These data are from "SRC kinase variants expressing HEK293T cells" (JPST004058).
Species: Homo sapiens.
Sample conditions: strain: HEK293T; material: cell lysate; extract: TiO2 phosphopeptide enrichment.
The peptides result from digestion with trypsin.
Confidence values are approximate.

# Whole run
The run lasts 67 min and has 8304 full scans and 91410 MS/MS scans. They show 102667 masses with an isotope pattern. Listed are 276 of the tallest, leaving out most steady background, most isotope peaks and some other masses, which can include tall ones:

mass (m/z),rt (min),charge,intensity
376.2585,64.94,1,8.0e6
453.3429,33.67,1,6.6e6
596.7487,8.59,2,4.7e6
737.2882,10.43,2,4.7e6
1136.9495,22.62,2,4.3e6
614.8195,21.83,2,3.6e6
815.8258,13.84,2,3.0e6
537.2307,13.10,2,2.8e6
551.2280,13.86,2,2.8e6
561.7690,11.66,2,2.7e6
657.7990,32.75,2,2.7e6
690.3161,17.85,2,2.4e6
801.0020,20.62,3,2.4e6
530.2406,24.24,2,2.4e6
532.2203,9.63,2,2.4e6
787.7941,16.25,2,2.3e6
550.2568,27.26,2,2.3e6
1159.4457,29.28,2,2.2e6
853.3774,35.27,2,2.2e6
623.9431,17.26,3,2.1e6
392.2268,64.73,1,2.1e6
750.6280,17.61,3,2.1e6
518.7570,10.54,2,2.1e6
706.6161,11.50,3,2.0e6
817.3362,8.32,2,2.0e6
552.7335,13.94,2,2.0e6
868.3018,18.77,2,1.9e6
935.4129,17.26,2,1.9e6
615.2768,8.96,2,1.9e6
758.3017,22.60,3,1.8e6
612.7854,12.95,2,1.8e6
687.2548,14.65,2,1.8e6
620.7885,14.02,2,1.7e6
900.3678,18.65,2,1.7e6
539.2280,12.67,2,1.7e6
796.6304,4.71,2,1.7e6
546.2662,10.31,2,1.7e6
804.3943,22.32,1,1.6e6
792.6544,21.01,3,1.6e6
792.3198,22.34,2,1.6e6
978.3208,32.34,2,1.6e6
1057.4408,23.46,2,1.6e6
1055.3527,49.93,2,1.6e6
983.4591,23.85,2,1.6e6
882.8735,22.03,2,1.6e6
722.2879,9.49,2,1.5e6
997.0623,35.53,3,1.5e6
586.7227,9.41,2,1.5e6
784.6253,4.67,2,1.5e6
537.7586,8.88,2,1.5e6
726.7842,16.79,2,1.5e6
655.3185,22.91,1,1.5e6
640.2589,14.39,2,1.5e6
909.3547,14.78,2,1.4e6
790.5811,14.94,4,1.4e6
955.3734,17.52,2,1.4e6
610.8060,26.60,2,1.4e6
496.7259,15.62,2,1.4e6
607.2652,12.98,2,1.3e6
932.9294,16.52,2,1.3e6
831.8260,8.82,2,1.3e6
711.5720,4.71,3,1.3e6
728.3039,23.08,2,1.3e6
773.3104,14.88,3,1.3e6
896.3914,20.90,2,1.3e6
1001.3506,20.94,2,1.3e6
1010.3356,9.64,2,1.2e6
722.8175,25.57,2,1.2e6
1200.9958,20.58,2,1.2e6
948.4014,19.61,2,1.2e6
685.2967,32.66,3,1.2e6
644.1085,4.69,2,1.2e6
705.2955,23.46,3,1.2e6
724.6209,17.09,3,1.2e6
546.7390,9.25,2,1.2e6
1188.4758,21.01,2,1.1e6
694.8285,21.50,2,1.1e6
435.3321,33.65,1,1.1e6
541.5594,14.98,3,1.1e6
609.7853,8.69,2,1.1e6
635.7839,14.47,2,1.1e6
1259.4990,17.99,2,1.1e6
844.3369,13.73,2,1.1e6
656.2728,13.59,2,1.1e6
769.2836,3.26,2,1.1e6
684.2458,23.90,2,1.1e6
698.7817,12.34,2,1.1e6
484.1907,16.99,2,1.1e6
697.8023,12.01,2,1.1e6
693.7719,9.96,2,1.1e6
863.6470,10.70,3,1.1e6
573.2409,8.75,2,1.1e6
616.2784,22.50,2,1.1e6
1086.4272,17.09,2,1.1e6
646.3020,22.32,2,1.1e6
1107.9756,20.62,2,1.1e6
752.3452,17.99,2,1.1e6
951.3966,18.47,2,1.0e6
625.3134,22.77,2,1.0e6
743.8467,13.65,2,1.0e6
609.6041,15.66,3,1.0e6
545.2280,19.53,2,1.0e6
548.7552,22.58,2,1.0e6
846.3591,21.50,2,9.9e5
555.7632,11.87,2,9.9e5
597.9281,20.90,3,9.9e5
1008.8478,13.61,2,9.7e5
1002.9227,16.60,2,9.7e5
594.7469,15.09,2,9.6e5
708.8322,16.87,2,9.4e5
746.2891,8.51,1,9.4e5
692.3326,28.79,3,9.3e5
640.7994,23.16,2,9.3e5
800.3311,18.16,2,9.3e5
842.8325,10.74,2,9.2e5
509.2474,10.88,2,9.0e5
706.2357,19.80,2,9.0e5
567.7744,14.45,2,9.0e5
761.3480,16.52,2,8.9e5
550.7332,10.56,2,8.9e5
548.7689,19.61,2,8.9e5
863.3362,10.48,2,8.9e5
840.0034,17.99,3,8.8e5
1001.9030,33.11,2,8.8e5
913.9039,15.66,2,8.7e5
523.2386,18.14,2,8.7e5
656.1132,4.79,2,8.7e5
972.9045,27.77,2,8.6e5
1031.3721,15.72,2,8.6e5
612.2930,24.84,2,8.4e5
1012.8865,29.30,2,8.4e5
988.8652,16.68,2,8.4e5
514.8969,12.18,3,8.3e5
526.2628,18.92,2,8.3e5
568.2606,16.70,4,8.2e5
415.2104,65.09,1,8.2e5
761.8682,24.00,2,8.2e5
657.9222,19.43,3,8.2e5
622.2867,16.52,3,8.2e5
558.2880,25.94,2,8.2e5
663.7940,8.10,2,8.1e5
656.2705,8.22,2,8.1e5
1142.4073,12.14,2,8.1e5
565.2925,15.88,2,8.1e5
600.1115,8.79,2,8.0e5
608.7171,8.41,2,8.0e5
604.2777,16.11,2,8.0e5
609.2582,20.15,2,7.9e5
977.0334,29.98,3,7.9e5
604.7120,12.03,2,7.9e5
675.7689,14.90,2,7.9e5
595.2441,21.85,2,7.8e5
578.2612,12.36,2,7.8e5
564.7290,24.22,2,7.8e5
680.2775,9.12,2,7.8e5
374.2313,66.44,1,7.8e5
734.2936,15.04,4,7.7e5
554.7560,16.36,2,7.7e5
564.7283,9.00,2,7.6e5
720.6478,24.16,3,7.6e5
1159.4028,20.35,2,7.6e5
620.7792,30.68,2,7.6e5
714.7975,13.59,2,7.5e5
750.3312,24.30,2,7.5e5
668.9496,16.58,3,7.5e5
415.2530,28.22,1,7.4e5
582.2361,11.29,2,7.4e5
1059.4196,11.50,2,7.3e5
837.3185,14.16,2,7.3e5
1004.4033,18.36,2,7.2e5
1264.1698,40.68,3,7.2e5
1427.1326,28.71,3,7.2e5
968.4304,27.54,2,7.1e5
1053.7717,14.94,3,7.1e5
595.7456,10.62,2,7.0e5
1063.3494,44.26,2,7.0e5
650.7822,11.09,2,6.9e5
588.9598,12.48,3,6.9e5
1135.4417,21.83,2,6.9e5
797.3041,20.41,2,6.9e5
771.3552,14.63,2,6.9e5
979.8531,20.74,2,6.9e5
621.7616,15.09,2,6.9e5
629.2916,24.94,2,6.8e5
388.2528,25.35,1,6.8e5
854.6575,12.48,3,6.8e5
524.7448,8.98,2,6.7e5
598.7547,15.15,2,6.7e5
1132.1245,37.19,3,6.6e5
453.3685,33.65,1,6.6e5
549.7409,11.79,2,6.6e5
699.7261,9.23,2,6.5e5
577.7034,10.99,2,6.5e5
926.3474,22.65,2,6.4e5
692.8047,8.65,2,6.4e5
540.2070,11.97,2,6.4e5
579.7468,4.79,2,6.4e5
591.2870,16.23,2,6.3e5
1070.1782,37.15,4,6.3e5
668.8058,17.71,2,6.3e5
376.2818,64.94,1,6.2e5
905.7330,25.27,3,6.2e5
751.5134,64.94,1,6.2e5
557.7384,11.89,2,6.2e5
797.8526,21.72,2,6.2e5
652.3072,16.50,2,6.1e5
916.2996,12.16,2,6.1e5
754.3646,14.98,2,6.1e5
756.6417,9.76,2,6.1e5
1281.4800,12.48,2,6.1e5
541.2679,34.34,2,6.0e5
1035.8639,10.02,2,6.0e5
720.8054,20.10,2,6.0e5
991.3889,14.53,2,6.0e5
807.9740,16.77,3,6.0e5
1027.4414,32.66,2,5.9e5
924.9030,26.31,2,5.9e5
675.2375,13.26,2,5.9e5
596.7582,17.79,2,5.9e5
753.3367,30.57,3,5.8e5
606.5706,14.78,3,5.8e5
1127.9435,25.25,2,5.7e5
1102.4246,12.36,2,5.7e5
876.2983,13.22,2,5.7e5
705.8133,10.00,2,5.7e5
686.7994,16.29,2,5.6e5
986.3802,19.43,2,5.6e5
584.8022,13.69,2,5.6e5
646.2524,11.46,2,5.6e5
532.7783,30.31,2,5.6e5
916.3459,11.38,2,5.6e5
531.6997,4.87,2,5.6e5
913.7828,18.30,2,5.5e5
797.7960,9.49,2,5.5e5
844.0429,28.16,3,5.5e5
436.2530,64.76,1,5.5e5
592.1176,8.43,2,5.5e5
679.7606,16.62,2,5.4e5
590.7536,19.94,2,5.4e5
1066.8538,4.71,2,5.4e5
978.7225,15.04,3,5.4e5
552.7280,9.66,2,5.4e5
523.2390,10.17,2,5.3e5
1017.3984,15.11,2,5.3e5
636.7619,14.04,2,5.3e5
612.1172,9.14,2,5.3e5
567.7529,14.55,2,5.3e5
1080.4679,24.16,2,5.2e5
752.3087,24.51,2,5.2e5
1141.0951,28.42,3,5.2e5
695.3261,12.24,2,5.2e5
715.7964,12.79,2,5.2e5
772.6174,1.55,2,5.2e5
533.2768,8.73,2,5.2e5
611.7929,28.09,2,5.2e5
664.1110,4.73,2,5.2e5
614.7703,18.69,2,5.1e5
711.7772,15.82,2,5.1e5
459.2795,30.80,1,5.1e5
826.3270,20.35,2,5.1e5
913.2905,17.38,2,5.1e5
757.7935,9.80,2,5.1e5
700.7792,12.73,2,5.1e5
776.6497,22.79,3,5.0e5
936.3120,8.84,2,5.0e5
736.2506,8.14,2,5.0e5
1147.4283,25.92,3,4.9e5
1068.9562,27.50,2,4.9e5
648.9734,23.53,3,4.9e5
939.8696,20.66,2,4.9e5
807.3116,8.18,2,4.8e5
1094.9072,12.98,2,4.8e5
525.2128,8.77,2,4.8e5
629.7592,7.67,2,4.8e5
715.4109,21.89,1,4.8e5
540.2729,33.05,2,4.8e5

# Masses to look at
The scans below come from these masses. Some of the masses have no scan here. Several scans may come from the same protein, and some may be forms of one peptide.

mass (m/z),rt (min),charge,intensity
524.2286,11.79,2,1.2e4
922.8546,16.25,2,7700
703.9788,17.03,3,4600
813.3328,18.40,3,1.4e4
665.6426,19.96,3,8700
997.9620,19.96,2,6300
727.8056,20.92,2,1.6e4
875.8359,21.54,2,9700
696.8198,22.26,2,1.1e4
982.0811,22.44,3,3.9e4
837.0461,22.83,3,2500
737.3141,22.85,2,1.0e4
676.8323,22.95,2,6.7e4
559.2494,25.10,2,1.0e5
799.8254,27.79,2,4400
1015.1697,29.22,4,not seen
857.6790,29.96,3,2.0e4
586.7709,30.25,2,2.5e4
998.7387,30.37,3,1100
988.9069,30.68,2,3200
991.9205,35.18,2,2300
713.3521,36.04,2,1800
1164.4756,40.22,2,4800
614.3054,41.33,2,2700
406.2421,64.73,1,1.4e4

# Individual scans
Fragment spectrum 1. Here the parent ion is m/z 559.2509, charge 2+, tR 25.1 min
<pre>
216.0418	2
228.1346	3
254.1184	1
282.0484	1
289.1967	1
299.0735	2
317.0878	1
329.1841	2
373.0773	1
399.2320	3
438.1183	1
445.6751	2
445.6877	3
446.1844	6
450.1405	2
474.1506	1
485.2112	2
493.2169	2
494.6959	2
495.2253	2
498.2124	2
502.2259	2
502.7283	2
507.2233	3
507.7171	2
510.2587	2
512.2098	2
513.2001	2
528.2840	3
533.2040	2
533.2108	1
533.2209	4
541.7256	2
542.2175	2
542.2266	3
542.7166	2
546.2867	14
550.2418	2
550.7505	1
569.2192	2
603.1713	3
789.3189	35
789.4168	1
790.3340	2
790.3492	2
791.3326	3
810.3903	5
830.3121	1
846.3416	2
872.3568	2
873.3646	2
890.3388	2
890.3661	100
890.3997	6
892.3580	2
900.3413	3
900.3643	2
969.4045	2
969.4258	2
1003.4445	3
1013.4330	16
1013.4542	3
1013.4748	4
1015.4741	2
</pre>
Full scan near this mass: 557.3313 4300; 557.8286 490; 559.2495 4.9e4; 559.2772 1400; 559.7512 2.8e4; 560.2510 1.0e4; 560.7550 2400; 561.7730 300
Fragment assignments:
546.2867	y4
789.3189	y5 +Y[Phospho]
890.3661	y6 +T
445.6877	y6(2+)
1003.4445	y7 +I
502.2259	y7(2+)
228.1346	b2 +NI
329.1841	b3 +T
830.3121	b6 +Y[Phospho]EE
399.2320	y3-18
528.2840	y4-18
872.3568	y6-18
493.2169	y7-18(2+)
510.2587	precursor-98(2+)
550.2418	precursor-18(2+)
373.0773	internal Y[Phospho]E
603.1713	internal TY[Phospho]EE
216.0418	imm(Y(ph))
502.7283	y7(2+) M+1
Possible sequences:
1. NITY[Phospho]EELR (0.99)

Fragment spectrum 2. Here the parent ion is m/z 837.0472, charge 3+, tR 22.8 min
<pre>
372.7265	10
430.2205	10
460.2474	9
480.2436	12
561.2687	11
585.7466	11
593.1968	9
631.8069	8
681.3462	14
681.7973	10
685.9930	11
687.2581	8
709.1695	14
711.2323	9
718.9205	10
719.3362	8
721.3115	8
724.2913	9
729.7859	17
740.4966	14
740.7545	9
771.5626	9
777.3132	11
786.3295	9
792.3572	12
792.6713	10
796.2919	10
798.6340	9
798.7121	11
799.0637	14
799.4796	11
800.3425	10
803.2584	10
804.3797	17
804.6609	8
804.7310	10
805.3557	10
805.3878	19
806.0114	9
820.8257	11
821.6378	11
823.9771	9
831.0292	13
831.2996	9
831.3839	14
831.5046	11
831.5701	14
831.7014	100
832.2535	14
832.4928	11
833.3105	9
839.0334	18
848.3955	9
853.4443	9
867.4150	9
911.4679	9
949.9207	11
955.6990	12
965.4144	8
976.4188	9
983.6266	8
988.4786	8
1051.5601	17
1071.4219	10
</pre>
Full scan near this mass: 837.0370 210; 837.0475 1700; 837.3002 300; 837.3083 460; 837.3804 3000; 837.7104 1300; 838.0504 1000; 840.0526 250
Fragment assignments:
460.2474	y4
853.4443	y8
1051.5601	y10 +PT
729.7859	b12(2+)
804.3797	precursor-98(3+)
831.0292	precursor-18(3+)
Possible sequences:
1. QEARS[Phospho]DKS[Phospho]PDLAPTPAPQSTPR (0.60)
2. another sequence or form (0.40)

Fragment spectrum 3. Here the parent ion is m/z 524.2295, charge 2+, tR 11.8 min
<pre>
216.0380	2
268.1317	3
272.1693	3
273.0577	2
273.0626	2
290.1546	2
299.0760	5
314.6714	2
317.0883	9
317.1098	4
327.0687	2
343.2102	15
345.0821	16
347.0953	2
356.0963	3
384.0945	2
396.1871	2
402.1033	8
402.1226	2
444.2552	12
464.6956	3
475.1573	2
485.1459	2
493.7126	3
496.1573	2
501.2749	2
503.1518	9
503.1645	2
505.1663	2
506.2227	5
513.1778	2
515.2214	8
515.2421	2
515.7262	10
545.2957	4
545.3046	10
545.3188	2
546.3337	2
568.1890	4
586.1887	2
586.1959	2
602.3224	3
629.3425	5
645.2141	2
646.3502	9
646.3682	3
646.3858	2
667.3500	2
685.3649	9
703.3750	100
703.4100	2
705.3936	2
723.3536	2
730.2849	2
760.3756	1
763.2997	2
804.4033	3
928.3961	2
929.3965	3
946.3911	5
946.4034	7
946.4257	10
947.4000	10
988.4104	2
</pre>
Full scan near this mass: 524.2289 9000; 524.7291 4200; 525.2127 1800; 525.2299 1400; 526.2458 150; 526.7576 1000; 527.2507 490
Fragment assignments:
272.1693	y2 +PR
343.2102	y3 +A
444.2552	y4 +T
545.3046	y5 +T
646.3502	y6 +T
703.3750	y7 +G
946.4034	y8 +Y[Phospho]
345.0821	b2 +TY[Phospho]
402.1033	b3 +G
503.1518	b4 +T
314.6714	y6-18(2+)
685.3649	y7-18
928.3961	y8-18
464.6956	y8-18(2+)
327.0687	b2-18
384.0945	b3-18
485.1459	b4-18
586.1887	b5-18
317.0883	a2
475.1573	a4
515.2214	precursor-18(2+)
515.7262	precursor-18(2+) M+1
Possible sequences:
1. TY[Phospho]GTTTAPR (0.99)

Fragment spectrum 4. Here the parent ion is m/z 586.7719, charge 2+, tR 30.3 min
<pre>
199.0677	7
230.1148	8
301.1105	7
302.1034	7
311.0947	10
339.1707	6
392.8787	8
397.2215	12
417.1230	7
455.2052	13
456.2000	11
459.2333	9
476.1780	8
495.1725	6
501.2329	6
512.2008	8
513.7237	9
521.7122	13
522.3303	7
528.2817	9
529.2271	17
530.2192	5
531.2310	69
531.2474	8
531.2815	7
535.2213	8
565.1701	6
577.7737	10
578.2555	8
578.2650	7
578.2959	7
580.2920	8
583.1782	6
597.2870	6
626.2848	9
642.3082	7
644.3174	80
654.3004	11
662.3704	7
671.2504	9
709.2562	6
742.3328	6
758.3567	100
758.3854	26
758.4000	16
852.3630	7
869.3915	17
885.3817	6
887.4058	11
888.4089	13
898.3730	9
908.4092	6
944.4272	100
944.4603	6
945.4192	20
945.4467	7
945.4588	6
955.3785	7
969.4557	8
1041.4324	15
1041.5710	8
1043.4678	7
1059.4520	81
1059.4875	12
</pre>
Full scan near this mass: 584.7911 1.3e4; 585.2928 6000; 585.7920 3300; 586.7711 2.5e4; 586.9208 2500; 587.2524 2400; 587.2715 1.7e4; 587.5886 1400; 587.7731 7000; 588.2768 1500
Fragment assignments:
531.2310	y3 +Y[Phospho]IR
644.3174	y4 +I
758.3567	y5 +N
887.4058	y6 +E
944.4272	y7 +G
1059.4520	y8 +D
530.2192	y8(2+)
529.2271	b5
642.3082	b6 +I
869.3915	y6-18
1041.4324	y8-18
521.7122	y8-17(2+)
512.2008	b5-17
501.2329	a5
577.7737	precursor-18(2+)
578.2555	precursor-17(2+)
Possible sequences:
1. LDGENIY[Phospho]IR (0.99)

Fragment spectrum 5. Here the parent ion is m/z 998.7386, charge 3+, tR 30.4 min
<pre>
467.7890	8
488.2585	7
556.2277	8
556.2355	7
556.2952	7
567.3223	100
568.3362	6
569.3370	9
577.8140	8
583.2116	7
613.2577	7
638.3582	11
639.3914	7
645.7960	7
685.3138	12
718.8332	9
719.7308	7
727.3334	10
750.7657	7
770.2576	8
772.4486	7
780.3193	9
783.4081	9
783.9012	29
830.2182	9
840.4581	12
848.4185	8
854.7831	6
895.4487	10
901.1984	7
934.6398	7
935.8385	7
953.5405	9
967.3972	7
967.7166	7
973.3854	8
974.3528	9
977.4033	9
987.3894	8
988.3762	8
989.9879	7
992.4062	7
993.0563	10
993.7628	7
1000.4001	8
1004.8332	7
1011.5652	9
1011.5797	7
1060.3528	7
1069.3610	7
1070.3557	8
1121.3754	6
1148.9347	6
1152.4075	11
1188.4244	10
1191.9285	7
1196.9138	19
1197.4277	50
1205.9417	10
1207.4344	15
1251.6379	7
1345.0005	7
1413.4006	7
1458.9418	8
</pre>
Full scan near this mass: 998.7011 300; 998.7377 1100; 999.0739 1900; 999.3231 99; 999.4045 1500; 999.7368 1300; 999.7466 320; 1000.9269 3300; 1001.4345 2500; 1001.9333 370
Fragment assignments:
567.3223	y5
638.3582	y6 +A
840.4581	y8 +TT
953.5405	y9 +L
577.8140	y12(2+) +GSG
783.4081	y16(2+)
1251.6379	y13-18
992.4062	precursor-18(3+)
556.2355	internal PQADGS
Possible sequences:
1. M[Oxidation]C[Carbamidomethyl]Y[Phospho]QC[Carbamidomethyl]ESEDEPQADGSGLTTAPPTPR isolated at M+1 (0.25)
2. M[Oxidation]C[Carbamidomethyl]YQC[Carbamidomethyl]ESEDEPQADGS[Phospho]GLTTAPPTPR isolated at M+1 (0.10)
3. another sequence or form (0.65)
The site of the modification is ambiguous.

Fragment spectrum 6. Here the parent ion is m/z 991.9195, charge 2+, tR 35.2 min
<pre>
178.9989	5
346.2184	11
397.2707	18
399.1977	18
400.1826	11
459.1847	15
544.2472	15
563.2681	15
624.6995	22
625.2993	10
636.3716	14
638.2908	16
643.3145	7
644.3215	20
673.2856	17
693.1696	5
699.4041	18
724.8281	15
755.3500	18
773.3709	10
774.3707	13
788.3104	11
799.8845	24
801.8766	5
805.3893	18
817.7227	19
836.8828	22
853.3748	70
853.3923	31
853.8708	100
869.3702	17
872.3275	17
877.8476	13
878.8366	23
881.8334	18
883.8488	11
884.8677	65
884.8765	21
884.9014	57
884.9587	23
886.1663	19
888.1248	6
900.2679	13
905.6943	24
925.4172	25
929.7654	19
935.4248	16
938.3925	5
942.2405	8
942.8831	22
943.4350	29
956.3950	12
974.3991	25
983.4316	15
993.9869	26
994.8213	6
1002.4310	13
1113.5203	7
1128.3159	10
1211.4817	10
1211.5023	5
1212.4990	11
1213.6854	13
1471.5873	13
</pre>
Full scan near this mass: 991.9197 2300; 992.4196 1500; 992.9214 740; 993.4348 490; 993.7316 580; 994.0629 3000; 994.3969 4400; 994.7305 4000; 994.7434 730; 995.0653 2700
Fragment assignments:
699.4041	y7
1211.4817	y11
1471.5873	y13 +ME
884.8677	y16(2+) +PSL
643.3145	b6
1113.5203	y11-98
625.2993	b6-18
869.3702	b8-18
956.3950	b9-98
Possible sequences:
1. VDPSLMEDS[Phospho]DDGPSLPTK (0.75)
2. VDPSLMEDSDDGPSLPT[Phospho]K (0.05)
3. another sequence or form (0.20)
The site of the modification is ambiguous.

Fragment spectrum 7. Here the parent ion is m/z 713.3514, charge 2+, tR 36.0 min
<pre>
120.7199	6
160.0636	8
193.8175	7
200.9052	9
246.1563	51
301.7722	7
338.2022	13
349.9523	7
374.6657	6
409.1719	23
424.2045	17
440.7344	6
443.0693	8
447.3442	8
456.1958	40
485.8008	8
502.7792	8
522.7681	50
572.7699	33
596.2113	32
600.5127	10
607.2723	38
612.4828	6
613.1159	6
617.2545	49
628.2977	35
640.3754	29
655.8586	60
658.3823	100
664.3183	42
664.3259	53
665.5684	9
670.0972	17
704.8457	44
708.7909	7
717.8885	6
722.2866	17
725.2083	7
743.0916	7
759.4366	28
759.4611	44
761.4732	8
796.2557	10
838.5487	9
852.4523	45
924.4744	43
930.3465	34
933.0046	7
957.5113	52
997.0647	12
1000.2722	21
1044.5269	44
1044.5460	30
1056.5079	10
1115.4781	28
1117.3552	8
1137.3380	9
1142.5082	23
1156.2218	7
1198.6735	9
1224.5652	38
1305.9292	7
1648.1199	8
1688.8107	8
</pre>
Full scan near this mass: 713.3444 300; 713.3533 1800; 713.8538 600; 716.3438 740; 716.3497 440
Fragment assignments:
246.1563	y2 +AR
658.3823	y6
759.4366	y7 +T
1142.5082	y10 +SS[Phospho]E
628.2977	y11(2+) +L
640.3754	y6-18
1044.5269	y10-98
522.7681	y10-98(2+)
704.8457	precursor-17(2+)
Possible sequences:
1. VALSS[Phospho]ETEVALAR (0.95)

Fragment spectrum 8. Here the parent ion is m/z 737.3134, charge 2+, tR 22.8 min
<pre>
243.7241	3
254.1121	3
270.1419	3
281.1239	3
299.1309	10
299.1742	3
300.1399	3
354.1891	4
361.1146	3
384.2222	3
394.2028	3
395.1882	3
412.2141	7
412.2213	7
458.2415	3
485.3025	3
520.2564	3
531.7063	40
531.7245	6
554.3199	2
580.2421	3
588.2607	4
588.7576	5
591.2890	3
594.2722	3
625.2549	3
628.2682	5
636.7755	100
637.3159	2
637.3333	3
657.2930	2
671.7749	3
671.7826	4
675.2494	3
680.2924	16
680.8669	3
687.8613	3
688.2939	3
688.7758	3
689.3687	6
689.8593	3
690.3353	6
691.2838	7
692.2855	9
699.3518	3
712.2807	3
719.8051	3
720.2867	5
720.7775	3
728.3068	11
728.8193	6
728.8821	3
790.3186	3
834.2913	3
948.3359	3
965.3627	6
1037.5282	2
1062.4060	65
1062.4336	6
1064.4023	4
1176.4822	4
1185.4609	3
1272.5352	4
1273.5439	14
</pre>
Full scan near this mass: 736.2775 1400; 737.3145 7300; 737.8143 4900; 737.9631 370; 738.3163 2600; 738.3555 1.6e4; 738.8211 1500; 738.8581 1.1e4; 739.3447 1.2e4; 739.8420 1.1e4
Fragment assignments:
691.2838	y5
965.3627	y7 +NC[Carbamidomethyl]
1062.4060	y8 +P
531.7063	y8(2+)
588.2607	y9(2+) +L
1272.5352	y10 +P
636.7755	y10(2+)
680.2924	y11(2+) +S
299.1309	b3 +NSP
412.2213	b4 +L
834.2913	y6-17
948.3359	y7-17
628.2682	y10-17(2+)
671.7749	y11-17(2+)
281.1239	b3-18
394.2028	b4-18
395.1882	b4-17
384.2222	a4
728.3068	precursor-18(2+)
588.7576	y9(2+) M+1
Possible sequences:
1. NSPLPNC[Carbamidomethyl]TY[Phospho]ATR (0.98)

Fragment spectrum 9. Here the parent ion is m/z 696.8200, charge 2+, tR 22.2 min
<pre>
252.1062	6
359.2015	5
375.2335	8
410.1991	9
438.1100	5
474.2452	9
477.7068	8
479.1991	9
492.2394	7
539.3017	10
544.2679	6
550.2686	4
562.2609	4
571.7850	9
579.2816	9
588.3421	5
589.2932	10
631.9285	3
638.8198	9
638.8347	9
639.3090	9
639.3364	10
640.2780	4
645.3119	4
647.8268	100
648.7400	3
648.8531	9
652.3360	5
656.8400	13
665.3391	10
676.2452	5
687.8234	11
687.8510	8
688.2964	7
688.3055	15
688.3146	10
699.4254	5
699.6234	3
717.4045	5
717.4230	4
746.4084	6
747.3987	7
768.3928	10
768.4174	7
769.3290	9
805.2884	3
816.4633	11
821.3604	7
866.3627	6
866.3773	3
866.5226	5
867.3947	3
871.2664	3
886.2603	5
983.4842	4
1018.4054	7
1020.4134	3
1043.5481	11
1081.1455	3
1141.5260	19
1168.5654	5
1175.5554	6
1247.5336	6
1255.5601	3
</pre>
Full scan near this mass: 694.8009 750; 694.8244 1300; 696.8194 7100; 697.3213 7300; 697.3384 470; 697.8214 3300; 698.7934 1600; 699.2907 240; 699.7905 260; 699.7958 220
Fragment assignments:
375.2335	y3 +SLR
588.3421	y5 +NV
359.2015	y6(2+) +E
816.4633	y7 +V
492.2394	y8(2+) +S[Phospho]
1141.5260	y10 +SA
1255.5601	y11 +N
252.1062	b2 +HN
676.2452	b6
805.2884	b7 +E
1018.4054	b9 +NV
1043.5481	y10-98
562.2609	y10-18(2+)
479.1991	b5-98
821.3604	b8-98
647.8268	precursor-98(2+)
687.8234	precursor-18(2+)
688.3055	precursor-17(2+)
Possible sequences:
1. HNSAS[Phospho]VENVSLR (0.60)
2. HNS[Phospho]ASVENVSLR (0.40)
The site of the modification is ambiguous.

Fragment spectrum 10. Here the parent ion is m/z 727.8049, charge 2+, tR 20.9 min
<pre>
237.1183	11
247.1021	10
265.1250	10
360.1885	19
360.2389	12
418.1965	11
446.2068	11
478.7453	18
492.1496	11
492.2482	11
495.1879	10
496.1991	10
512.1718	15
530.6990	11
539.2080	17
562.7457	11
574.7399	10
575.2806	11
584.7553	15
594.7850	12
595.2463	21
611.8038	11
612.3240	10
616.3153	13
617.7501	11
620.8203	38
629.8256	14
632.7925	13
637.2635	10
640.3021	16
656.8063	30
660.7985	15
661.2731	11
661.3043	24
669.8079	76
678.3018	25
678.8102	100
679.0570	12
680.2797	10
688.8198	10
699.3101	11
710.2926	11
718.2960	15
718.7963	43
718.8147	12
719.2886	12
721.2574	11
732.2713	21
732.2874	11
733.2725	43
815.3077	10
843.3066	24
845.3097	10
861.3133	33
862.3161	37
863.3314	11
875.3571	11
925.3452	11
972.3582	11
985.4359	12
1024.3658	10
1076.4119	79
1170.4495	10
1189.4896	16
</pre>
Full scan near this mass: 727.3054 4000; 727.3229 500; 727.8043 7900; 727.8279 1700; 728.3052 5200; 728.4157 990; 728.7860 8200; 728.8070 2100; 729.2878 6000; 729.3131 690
Fragment assignments:
732.2713	y5
861.3133	y6 +E
495.1879	y7(2+) +Q
1076.4119	y8 +S
1189.4896	y9 +I
595.2463	y9(2+)
843.3066	y6-18
972.3582	y7-17
637.2635	y10-17(2+)
360.1885	b3-18
575.2806	b5-18
718.2960	precursor-18(2+)
718.7963	precursor-17(2+)
733.2725	y5 M+1
862.3161	y6 M+1
Possible sequences:
1. YTISQEAY[Phospho]DQR isolated at M+1 (0.90)

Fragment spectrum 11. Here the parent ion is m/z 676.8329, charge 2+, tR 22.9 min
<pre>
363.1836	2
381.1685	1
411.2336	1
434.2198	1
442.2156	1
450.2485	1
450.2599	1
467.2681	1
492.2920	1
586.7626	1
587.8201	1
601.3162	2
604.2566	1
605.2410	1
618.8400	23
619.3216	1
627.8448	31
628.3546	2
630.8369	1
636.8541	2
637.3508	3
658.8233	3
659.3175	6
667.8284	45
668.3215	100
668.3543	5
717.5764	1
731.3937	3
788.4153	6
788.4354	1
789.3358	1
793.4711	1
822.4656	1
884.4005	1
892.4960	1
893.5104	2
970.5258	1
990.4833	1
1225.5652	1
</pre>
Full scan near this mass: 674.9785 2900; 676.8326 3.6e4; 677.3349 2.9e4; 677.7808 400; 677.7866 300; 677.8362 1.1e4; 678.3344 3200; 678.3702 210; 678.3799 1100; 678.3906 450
Fragment assignments:
363.1836	y3 +TDK
434.2198	y4 +A
731.3937	y7 +PSL
788.4153	y8 +G
990.4833	b9
970.5258	y10-98
467.2681	b4-98
604.2566	b5-18
605.2410	b5-17
789.3358	b7-17
411.2336	b8-98(2+)
892.4960	b9-98
627.8448	precursor-98(2+)
667.8284	precursor-18(2+)
668.3215	precursor-17(2+)
Possible sequences:
1. QRS[Phospho]LGPSLATDK (0.90)

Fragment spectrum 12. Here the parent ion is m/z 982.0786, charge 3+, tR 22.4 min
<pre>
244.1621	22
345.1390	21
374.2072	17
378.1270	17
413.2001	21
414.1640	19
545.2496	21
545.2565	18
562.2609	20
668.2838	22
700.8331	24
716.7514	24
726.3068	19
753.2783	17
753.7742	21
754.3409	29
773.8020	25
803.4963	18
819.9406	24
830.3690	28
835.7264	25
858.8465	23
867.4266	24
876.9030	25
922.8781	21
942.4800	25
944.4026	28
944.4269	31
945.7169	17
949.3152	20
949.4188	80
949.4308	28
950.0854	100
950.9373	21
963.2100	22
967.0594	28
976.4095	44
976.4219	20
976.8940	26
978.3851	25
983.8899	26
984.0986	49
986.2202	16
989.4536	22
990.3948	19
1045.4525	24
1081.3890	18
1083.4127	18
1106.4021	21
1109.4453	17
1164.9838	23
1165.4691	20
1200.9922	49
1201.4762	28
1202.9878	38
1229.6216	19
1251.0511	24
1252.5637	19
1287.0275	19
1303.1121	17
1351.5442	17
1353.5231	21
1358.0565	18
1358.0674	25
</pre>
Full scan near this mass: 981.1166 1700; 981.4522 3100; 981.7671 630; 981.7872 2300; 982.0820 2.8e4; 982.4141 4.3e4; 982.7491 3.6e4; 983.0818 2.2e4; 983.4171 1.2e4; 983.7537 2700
Fragment assignments:
244.1621	y2 +PK
1081.3890	y9
753.2783	y12(2+) +KS[Phospho]E
1164.9838	y19(2+)
345.1390	b3 +TEN
545.2565	b5 +SL
1045.4525	b18(2+)
414.1640	b4-18
949.4188	precursor-98(3+)
976.4095	precursor-17(3+)
753.7742	y12(2+) M+1
Possible sequences:
1. TENSLANENQQPIKS[Phospho]EPES[Phospho]EGEEPK (0.90)

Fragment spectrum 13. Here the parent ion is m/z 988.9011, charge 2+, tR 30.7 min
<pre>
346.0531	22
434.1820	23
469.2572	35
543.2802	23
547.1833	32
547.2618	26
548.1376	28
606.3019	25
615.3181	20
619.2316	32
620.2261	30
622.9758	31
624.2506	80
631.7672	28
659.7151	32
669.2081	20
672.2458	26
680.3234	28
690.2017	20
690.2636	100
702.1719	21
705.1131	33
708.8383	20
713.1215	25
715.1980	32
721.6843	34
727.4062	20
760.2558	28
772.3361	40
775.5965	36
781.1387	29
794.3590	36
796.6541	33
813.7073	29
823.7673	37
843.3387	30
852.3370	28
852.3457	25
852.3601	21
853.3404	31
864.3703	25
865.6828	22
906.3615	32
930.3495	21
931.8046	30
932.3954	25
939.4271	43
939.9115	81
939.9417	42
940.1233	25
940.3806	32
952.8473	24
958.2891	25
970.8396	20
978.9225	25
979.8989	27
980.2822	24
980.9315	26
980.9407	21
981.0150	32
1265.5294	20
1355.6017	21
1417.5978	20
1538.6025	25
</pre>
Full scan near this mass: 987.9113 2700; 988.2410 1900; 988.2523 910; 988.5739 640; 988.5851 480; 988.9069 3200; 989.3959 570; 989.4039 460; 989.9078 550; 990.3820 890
Fragment assignments:
624.2506	y6
794.3590	y8 +GL
772.3361	y15(2+)
852.3457	y16(2+) +C[Carbamidomethyl]
619.2316	b5
690.2636	b6 +A
1538.6025	b15
469.2572	y5-98
939.4271	y9-18
940.3806	y9-17
843.3387	y16-18(2+)
672.2458	b6-18
939.9115	precursor-98(2+)
979.8989	precursor-18(2+)
Possible sequences:
1. SWC[Carbamidomethyl]QGASQDYGLGGAS[Phospho]PR (0.60)
2. another sequence or form (0.40)

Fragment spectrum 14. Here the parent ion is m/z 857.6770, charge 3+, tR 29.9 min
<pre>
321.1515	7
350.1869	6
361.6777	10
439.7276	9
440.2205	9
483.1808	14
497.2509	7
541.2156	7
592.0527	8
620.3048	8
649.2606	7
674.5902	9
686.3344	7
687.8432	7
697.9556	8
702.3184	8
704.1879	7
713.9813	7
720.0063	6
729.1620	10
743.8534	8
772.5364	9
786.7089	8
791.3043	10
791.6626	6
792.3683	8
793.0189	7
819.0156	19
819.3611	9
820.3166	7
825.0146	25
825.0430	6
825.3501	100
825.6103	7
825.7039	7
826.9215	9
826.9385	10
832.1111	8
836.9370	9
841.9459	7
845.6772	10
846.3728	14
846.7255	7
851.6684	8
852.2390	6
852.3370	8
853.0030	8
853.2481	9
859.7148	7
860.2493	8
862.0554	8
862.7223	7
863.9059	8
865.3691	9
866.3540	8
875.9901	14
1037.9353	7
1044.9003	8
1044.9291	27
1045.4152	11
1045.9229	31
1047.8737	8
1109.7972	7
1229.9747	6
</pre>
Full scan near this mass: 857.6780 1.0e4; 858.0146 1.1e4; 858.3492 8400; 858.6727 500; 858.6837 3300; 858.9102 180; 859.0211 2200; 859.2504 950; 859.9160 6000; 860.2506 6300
Fragment assignments:
361.6777	y5(2+)
439.7276	y7(2+) +GV
497.2509	y8(2+) +D
1044.9291	y17(2+)
483.1808	b4
863.9059	y15-98(2+)
649.2606	b6-98
825.0146	precursor-98(3+)
851.6684	precursor-18(3+)
Possible sequences:
1. LSTT[Phospho]PS[Phospho]PTSS[Phospho]LHEDGVEDFRR (0.15)
2. LSTT[Phospho]PS[Phospho]PTS[Phospho]SLHEDGVEDFRR (0.15)
3. LS[Phospho]TTPS[Phospho]PTSS[Phospho]LHEDGVEDFRR (0.10)
4. LS[Phospho]TTPS[Phospho]PTS[Phospho]SLHEDGVEDFRR (0.10)
5. another sequence or form (0.50)
The site of the modification is ambiguous.

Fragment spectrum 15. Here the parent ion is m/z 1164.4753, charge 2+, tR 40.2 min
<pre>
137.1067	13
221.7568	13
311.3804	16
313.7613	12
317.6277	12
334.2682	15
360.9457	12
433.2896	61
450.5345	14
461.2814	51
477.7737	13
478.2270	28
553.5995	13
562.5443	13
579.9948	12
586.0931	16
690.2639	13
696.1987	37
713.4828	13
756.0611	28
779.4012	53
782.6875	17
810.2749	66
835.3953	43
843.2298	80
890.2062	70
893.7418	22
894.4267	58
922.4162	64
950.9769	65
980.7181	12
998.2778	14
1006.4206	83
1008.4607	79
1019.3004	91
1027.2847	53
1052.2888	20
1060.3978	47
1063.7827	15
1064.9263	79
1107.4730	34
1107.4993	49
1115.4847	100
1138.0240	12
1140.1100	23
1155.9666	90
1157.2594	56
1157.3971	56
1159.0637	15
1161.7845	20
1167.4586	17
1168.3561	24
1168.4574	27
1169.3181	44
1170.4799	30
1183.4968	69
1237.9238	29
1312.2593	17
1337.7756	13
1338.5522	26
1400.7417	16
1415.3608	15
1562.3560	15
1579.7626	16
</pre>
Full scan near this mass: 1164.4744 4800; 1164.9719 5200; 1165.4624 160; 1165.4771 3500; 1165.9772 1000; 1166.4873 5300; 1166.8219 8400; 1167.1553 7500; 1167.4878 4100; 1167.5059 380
Fragment assignments:
478.2270	y4
779.4012	y7 +TLS
894.4267	y8 +D
461.2814	b4
835.3953	b8
922.4162	b9 +S
433.2896	a4
1115.4847	precursor-98(2+)
1155.9666	precursor-17(2+)
Possible sequences:
1. LSLFSDGDSS[Phospho]ESEDTLSSSER (0.35)
2. LSLFSDGDSSES[Phospho]EDTLSSSER (0.35)
3. LSLFSDGDS[Phospho]SESEDTLSSSER (0.15)
4. another sequence or form (0.15)
The site of the modification is ambiguous.

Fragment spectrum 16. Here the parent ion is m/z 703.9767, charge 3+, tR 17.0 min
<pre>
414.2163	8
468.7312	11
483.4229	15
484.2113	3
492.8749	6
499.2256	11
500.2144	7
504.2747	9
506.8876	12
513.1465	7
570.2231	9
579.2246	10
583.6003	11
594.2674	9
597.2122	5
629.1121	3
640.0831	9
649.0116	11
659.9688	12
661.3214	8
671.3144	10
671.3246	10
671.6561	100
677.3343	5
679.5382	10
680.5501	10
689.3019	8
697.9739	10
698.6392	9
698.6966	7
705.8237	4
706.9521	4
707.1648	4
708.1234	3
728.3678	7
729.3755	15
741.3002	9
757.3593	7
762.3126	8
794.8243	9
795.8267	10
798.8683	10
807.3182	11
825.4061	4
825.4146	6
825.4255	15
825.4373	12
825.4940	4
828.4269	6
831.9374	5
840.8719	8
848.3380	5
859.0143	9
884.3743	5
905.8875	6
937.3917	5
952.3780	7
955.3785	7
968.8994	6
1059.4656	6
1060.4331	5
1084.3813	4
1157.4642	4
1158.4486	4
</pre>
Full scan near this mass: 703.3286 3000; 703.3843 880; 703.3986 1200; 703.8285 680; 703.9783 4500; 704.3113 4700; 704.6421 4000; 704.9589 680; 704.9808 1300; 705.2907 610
Fragment assignments:
504.2747	y4
728.3678	y6 +SH
825.4255	y7 +P
757.3593	y14(2+)
840.8719	y15(2+) +S[Phospho]
597.2122	b5
955.3785	b9
1157.4642	b11 +SD
579.2246	b11(2+)
468.7312	y8-17(2+)
499.2256	b5-98
937.3917	b9-18
1059.4656	b11-98
570.2231	b11-18(2+)
594.2674	b12-98(2+)
794.8243	b15-18(2+)
671.3144	precursor-98(3+)
697.9739	precursor-18(3+)
Possible sequences:
1. SGRES[Phospho]VSTASDQPSHSLER (0.40)
2. S[Phospho]GRESVSTASDQPSHSLER (0.35)
3. SGRESVS[Phospho]TASDQPSHSLER (0.05)
4. another sequence or form (0.20)
The site of the modification is ambiguous.

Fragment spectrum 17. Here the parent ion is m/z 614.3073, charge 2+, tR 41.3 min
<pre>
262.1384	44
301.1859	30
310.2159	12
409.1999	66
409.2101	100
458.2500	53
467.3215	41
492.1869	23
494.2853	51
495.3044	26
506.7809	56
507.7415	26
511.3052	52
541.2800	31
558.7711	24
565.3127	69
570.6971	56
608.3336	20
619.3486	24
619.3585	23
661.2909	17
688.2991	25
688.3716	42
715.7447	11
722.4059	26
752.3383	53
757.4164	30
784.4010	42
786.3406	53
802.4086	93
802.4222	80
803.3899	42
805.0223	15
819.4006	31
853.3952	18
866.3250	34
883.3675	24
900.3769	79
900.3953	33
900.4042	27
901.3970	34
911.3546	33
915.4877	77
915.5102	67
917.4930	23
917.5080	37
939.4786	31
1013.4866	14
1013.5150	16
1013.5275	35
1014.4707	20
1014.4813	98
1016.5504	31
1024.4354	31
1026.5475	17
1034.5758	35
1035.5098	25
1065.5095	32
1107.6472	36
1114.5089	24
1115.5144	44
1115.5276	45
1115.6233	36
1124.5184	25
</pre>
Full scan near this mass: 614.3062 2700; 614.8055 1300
Fragment assignments:
262.1384	y2 +DK
409.2101	y3 +F
619.3486	y5 +PI
786.3406	y6 +S[Phospho]
900.3953	y7 +N
1013.4866	y8 +L
1114.5089	y9 +T
819.4006	b7
688.3716	y6-98
802.4086	y7-98
883.3675	y7-17
915.4877	y8-98
458.2500	y8-98(2+)
1016.5504	y9-98
310.2159	b3-18
608.3336	b6-98
688.2991	b6-18
565.3127	precursor-98(2+)
492.1869	internal LNS[Phospho]P
901.3970	y7 M+1
Possible sequences:
1. LTLNS[Phospho]PIFDK (0.99)

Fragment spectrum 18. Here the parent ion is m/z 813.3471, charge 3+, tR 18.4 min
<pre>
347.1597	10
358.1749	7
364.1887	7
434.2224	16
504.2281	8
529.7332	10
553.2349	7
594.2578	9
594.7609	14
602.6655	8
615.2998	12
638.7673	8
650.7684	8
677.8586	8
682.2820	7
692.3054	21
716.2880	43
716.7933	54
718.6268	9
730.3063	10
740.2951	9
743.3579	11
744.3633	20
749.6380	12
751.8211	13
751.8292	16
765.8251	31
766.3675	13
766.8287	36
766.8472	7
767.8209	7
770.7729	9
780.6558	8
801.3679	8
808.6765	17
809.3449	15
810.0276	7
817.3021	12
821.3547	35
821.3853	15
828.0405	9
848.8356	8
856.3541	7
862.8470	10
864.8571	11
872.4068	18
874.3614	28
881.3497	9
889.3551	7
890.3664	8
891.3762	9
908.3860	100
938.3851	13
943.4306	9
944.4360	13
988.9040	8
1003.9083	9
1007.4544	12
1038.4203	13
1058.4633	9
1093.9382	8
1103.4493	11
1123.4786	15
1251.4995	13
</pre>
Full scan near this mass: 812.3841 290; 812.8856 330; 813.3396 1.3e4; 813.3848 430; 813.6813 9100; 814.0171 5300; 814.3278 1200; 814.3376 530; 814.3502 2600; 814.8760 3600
Fragment assignments:
434.2224	y4
692.3054	y6 +EE
821.3547	y7 +E
908.3860	y8 +S
1007.4544	y9 +V
504.2281	y9(2+)
1251.4995	y11 +ED
615.2998	b5
743.3579	b6 +Q
872.4068	b7 +E
943.4306	b8 +A
1058.4633	b9 +D
529.7332	b9(2+)
594.2578	b10(2+) +E
716.2880	b12(2+) +ED
765.8251	b13(2+) +V
809.3449	b14(2+) +S
938.3851	b16(2+) +EE
1038.4203	b18(2+) +EA
890.3664	y8-18
553.2349	y10-17(2+)
682.2820	y12-17(2+)
864.8571	b15-18(2+)
1093.9382	b19-18(2+)
716.7933	b12(2+) M+1
891.3762	y8-18 M+1
Possible sequences:
1. KVEEEQEADEEDVSEEEAESK (0.99)

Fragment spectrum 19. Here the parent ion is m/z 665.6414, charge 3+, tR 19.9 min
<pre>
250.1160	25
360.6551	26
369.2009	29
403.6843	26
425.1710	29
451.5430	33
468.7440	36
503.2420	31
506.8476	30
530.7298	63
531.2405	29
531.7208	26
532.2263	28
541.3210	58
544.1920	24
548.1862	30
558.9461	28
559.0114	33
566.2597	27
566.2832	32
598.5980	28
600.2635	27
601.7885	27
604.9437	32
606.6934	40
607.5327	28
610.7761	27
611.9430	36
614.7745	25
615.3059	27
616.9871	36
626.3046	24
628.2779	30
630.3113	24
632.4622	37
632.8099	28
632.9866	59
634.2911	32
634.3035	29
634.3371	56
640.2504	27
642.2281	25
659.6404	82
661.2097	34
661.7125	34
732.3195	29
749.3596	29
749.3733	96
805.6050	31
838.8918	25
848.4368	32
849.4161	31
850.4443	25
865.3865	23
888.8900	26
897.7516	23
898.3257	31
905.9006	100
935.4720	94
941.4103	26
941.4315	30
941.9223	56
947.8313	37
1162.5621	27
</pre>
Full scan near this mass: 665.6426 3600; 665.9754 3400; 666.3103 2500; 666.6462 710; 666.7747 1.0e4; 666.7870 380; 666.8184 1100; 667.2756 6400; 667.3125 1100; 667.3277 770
Fragment assignments:
634.3371	y6
749.3733	y7 +D
848.4368	y8 +V
935.4720	y9 +S
905.9006	y16(2+)
941.4103	y17(2+) +A
640.2504	b5
530.7298	b9(2+)
614.7745	b11-18(2+)
865.3865	b16-18(2+)
632.9866	precursor-98(3+)
659.6404	precursor-18(3+)
Possible sequences:
1. IAC[Carbamidomethyl]KS[Phospho]PPPESVDTPTSTK (0.90)

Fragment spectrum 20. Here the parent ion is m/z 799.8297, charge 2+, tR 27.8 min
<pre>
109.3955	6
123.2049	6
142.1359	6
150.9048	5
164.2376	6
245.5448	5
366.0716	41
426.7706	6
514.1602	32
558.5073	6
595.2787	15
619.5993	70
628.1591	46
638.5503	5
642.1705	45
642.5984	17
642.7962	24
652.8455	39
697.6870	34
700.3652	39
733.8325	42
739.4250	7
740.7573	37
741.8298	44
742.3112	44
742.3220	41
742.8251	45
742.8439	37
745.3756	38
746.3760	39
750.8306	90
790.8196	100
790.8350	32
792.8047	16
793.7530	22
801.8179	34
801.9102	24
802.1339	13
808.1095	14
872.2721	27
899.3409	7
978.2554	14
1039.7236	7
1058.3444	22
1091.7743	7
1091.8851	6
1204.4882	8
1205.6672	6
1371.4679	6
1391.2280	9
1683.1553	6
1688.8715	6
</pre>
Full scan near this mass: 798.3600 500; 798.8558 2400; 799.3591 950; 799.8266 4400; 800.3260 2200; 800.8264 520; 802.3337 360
Fragment assignments:
595.2787	b6
742.3112	b7 +M[Oxidation]
750.8306	precursor-98(2+)
790.8196	precursor-18(2+)
Possible sequences:
1. SPPPESM[Oxidation]DT[Phospho]PTSTR (0.25)
2. SPPPESM[Oxidation]DTPTS[Phospho]TR (0.15)
3. SPPPESM[Oxidation]DTPTST[Phospho]R (0.10)
4. SPPPESM[Oxidation]DTPT[Phospho]STR (0.10)
5. another sequence or form (0.40)
The site of the modification is ambiguous.

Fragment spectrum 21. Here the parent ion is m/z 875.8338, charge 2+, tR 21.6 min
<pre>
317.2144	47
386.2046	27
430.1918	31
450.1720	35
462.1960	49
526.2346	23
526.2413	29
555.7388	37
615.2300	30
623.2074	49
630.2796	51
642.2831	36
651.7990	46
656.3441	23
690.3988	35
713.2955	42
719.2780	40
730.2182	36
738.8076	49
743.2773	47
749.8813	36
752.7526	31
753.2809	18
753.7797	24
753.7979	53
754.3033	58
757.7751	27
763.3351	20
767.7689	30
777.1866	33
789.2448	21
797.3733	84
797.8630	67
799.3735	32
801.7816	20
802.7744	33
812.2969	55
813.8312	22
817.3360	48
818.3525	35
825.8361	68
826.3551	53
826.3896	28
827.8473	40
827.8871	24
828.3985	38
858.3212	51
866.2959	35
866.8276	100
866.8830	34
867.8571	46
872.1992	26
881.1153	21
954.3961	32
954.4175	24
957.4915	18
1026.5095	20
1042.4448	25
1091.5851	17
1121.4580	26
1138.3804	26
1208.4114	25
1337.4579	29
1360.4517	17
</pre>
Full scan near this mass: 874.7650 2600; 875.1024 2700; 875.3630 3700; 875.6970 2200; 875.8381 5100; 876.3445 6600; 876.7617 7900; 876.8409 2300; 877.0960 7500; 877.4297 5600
Fragment assignments:
526.2413	y4
954.3961	y8
1208.4114	y10 +SS[Phospho]
1337.4579	y11 +E
753.2809	y13(2+) +PA
630.2796	b7
1138.3804	b11
555.7388	y10-98(2+)
866.8276	precursor-18(2+)
753.7797	y13(2+) M+1
Possible sequences:
1. ASSPAESS[Phospho]PEDSGYMR (0.50)
2. ASSPAES[Phospho]SPEDSGYMR (0.40)
The site of the modification is ambiguous.

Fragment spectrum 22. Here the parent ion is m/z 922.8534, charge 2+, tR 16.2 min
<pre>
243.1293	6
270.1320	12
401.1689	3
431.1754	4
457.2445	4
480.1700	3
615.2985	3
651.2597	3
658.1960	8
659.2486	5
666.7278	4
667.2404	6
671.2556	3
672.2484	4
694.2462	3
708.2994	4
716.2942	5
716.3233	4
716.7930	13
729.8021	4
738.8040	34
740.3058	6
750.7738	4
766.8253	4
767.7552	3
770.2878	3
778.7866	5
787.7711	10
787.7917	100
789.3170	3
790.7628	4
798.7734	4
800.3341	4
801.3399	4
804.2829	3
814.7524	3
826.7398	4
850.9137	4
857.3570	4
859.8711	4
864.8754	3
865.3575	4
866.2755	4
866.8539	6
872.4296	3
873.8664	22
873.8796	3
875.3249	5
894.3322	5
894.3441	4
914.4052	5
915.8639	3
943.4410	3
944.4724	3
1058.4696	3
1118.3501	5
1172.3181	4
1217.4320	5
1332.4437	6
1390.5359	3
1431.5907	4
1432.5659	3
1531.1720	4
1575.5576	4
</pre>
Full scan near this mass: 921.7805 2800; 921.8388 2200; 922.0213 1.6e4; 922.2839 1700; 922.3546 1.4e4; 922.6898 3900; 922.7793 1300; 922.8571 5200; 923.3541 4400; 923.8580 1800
Against scan 18, the neutral mass is about 593.33 Da lighter. Recurring here: that scan's b5, b8, b9 and b12(2+).
Fragment assignments:
658.1960	y5
615.2985	b5
943.4410	b8 +QEA
1058.4696	b9 +D
1431.5907	b12 +EED
716.2942	b12(2+)
431.1754	y4-98
804.2829	y7-98
875.3249	y8-98
1390.5359	y12-98
800.3341	b14-98(2+)
873.8664	precursor-98(2+)
Possible sequences:
1. KVEEEQEADEEDVS[Phospho]E (0.95)

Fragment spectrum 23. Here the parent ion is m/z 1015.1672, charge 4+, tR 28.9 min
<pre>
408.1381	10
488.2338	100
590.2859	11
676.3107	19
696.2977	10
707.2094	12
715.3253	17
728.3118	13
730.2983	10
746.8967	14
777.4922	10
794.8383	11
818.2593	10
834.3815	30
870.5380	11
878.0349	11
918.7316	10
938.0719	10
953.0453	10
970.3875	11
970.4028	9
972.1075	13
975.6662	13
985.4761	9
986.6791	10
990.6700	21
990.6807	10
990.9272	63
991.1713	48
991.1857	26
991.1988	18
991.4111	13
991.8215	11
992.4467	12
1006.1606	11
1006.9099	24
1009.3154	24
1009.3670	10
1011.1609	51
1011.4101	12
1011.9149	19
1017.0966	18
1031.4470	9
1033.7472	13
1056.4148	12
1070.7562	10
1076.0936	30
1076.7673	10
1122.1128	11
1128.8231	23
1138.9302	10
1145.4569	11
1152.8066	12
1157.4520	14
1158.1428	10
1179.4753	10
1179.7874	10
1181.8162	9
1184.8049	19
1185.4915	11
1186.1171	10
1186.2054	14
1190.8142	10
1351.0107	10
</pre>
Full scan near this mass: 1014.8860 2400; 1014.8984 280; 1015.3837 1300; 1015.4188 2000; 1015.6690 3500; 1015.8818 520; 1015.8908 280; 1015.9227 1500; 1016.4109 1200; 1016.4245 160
Fragment assignments:
488.2338	y4
676.3107	y6 +ST
834.3815	y8 +GT
696.2977	y13(2+)
1152.8066	y30(3+)
715.3253	b6
970.3875	b24(3+)
1190.8142	b31(3+)
794.8383	y15-98(2+)
990.6700	precursor-98(4+)
990.9272	precursor-98(4+) M+1
991.1713	precursor-98(4+) M+2
991.1857	precursor-98(4+) M+2
Possible sequences:
1. KDDENIPMETEETHLEETTES[Phospho]QQNGEEGTSTPEDK (0.30)
2. KDDENIPMET[Phospho]EETHLEETTESQQNGEEGTSTPEDK (0.15)
3. KDDENIPMETEET[Phospho]HLEETTESQQNGEEGTSTPEDK (0.05)
4. another sequence or form (0.50)
The site of the modification is ambiguous.

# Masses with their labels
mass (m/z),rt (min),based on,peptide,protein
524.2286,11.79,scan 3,TY[Phospho]GTTTAPR,TNKS1BP1
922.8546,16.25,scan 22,KVEEEQEADEEDVS[Phospho]E,TMX1
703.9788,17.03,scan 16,SGRES[Phospho]VSTASDQPSHSLER (site uncertain),PARD3
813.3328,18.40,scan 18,KVEEEQEADEEDVSEEEAESK,TMX1
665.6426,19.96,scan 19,IAC[Carbamidomethyl]KS[Phospho]PPPESVDTPTSTK,MKI67
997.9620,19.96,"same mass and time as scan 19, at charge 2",IAC[Carbamidomethyl]KS[Phospho]PPPESVDTPTSTK,MKI67
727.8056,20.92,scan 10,YTISQEAY[Phospho]DQR isolated at M+1,TBCB
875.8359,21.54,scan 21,ASSPAESS[Phospho]PEDSGYMR (site uncertain),IRS2
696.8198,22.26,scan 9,HNSAS[Phospho]VENVSLR (site uncertain),IRS2
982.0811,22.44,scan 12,TENSLANENQQPIKS[Phospho]EPES[Phospho]EGEEPK,KDM2B
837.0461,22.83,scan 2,QEARS[Phospho]DKS[Phospho]PDLAPTPAPQSTPR (uncertain),"EIF2A, if the peptide is right"
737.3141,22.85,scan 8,NSPLPNC[Carbamidomethyl]TY[Phospho]ATR,TJAP1
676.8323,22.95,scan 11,QRS[Phospho]LGPSLATDK,TMX1
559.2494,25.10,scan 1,NITY[Phospho]EELR,OCIAD1
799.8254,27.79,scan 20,SPPPESM[Oxidation]DT[Phospho]PTSTR (only a guess),"MKI67, if the peptide is right"
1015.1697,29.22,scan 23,KDDENIPMETEETHLEETTES[Phospho]QQNGEEGTSTPEDK (only a guess),"SMARCE1, if the peptide is right"
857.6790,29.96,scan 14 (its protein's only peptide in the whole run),LSTT[Phospho]PS[Phospho]PTSS[Phospho]LHEDGVEDFRR (only a guess),"TOX4, if the peptide is right (rests on one peptide)"
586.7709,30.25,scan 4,LDGENIY[Phospho]IR,EPB41
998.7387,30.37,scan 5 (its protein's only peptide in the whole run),M[Oxidation]C[Carbamidomethyl]Y[Phospho]QC[Carbamidomethyl]ESEDEPQADGSGLTTAPPTPR isolated at M+1 (only a guess),"VEZT, if the peptide is right (rests on one peptide)"
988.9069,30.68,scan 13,SWC[Carbamidomethyl]QGASQDYGLGGAS[Phospho]PR (uncertain),"TNKS1BP1, if the peptide is right"
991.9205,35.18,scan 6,VDPSLMEDS[Phospho]DDGPSLPTK (site uncertain),RER1
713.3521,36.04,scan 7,VALSS[Phospho]ETEVALAR,MAP4
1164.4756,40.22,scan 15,LSLFSDGDSS[Phospho]ESEDTLSSSER (site uncertain),VRK3
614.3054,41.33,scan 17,LTLNS[Phospho]PIFDK,CDK16
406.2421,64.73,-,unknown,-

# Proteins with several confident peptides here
- Scans 9 and 21: 2 peptides of Insulin receptor substrate 2 (IRS2, Q9Y4H2). These scans cover residues 729-744 and 1172-1183 of its 1338 residues.
- Scans 11, 18 and 22: 3 peptides of Thioredoxin-related transmembrane protein 1 (TMX1, Q9H3N1). These scans cover residues 234-254 and 268-279 of its 280 residues.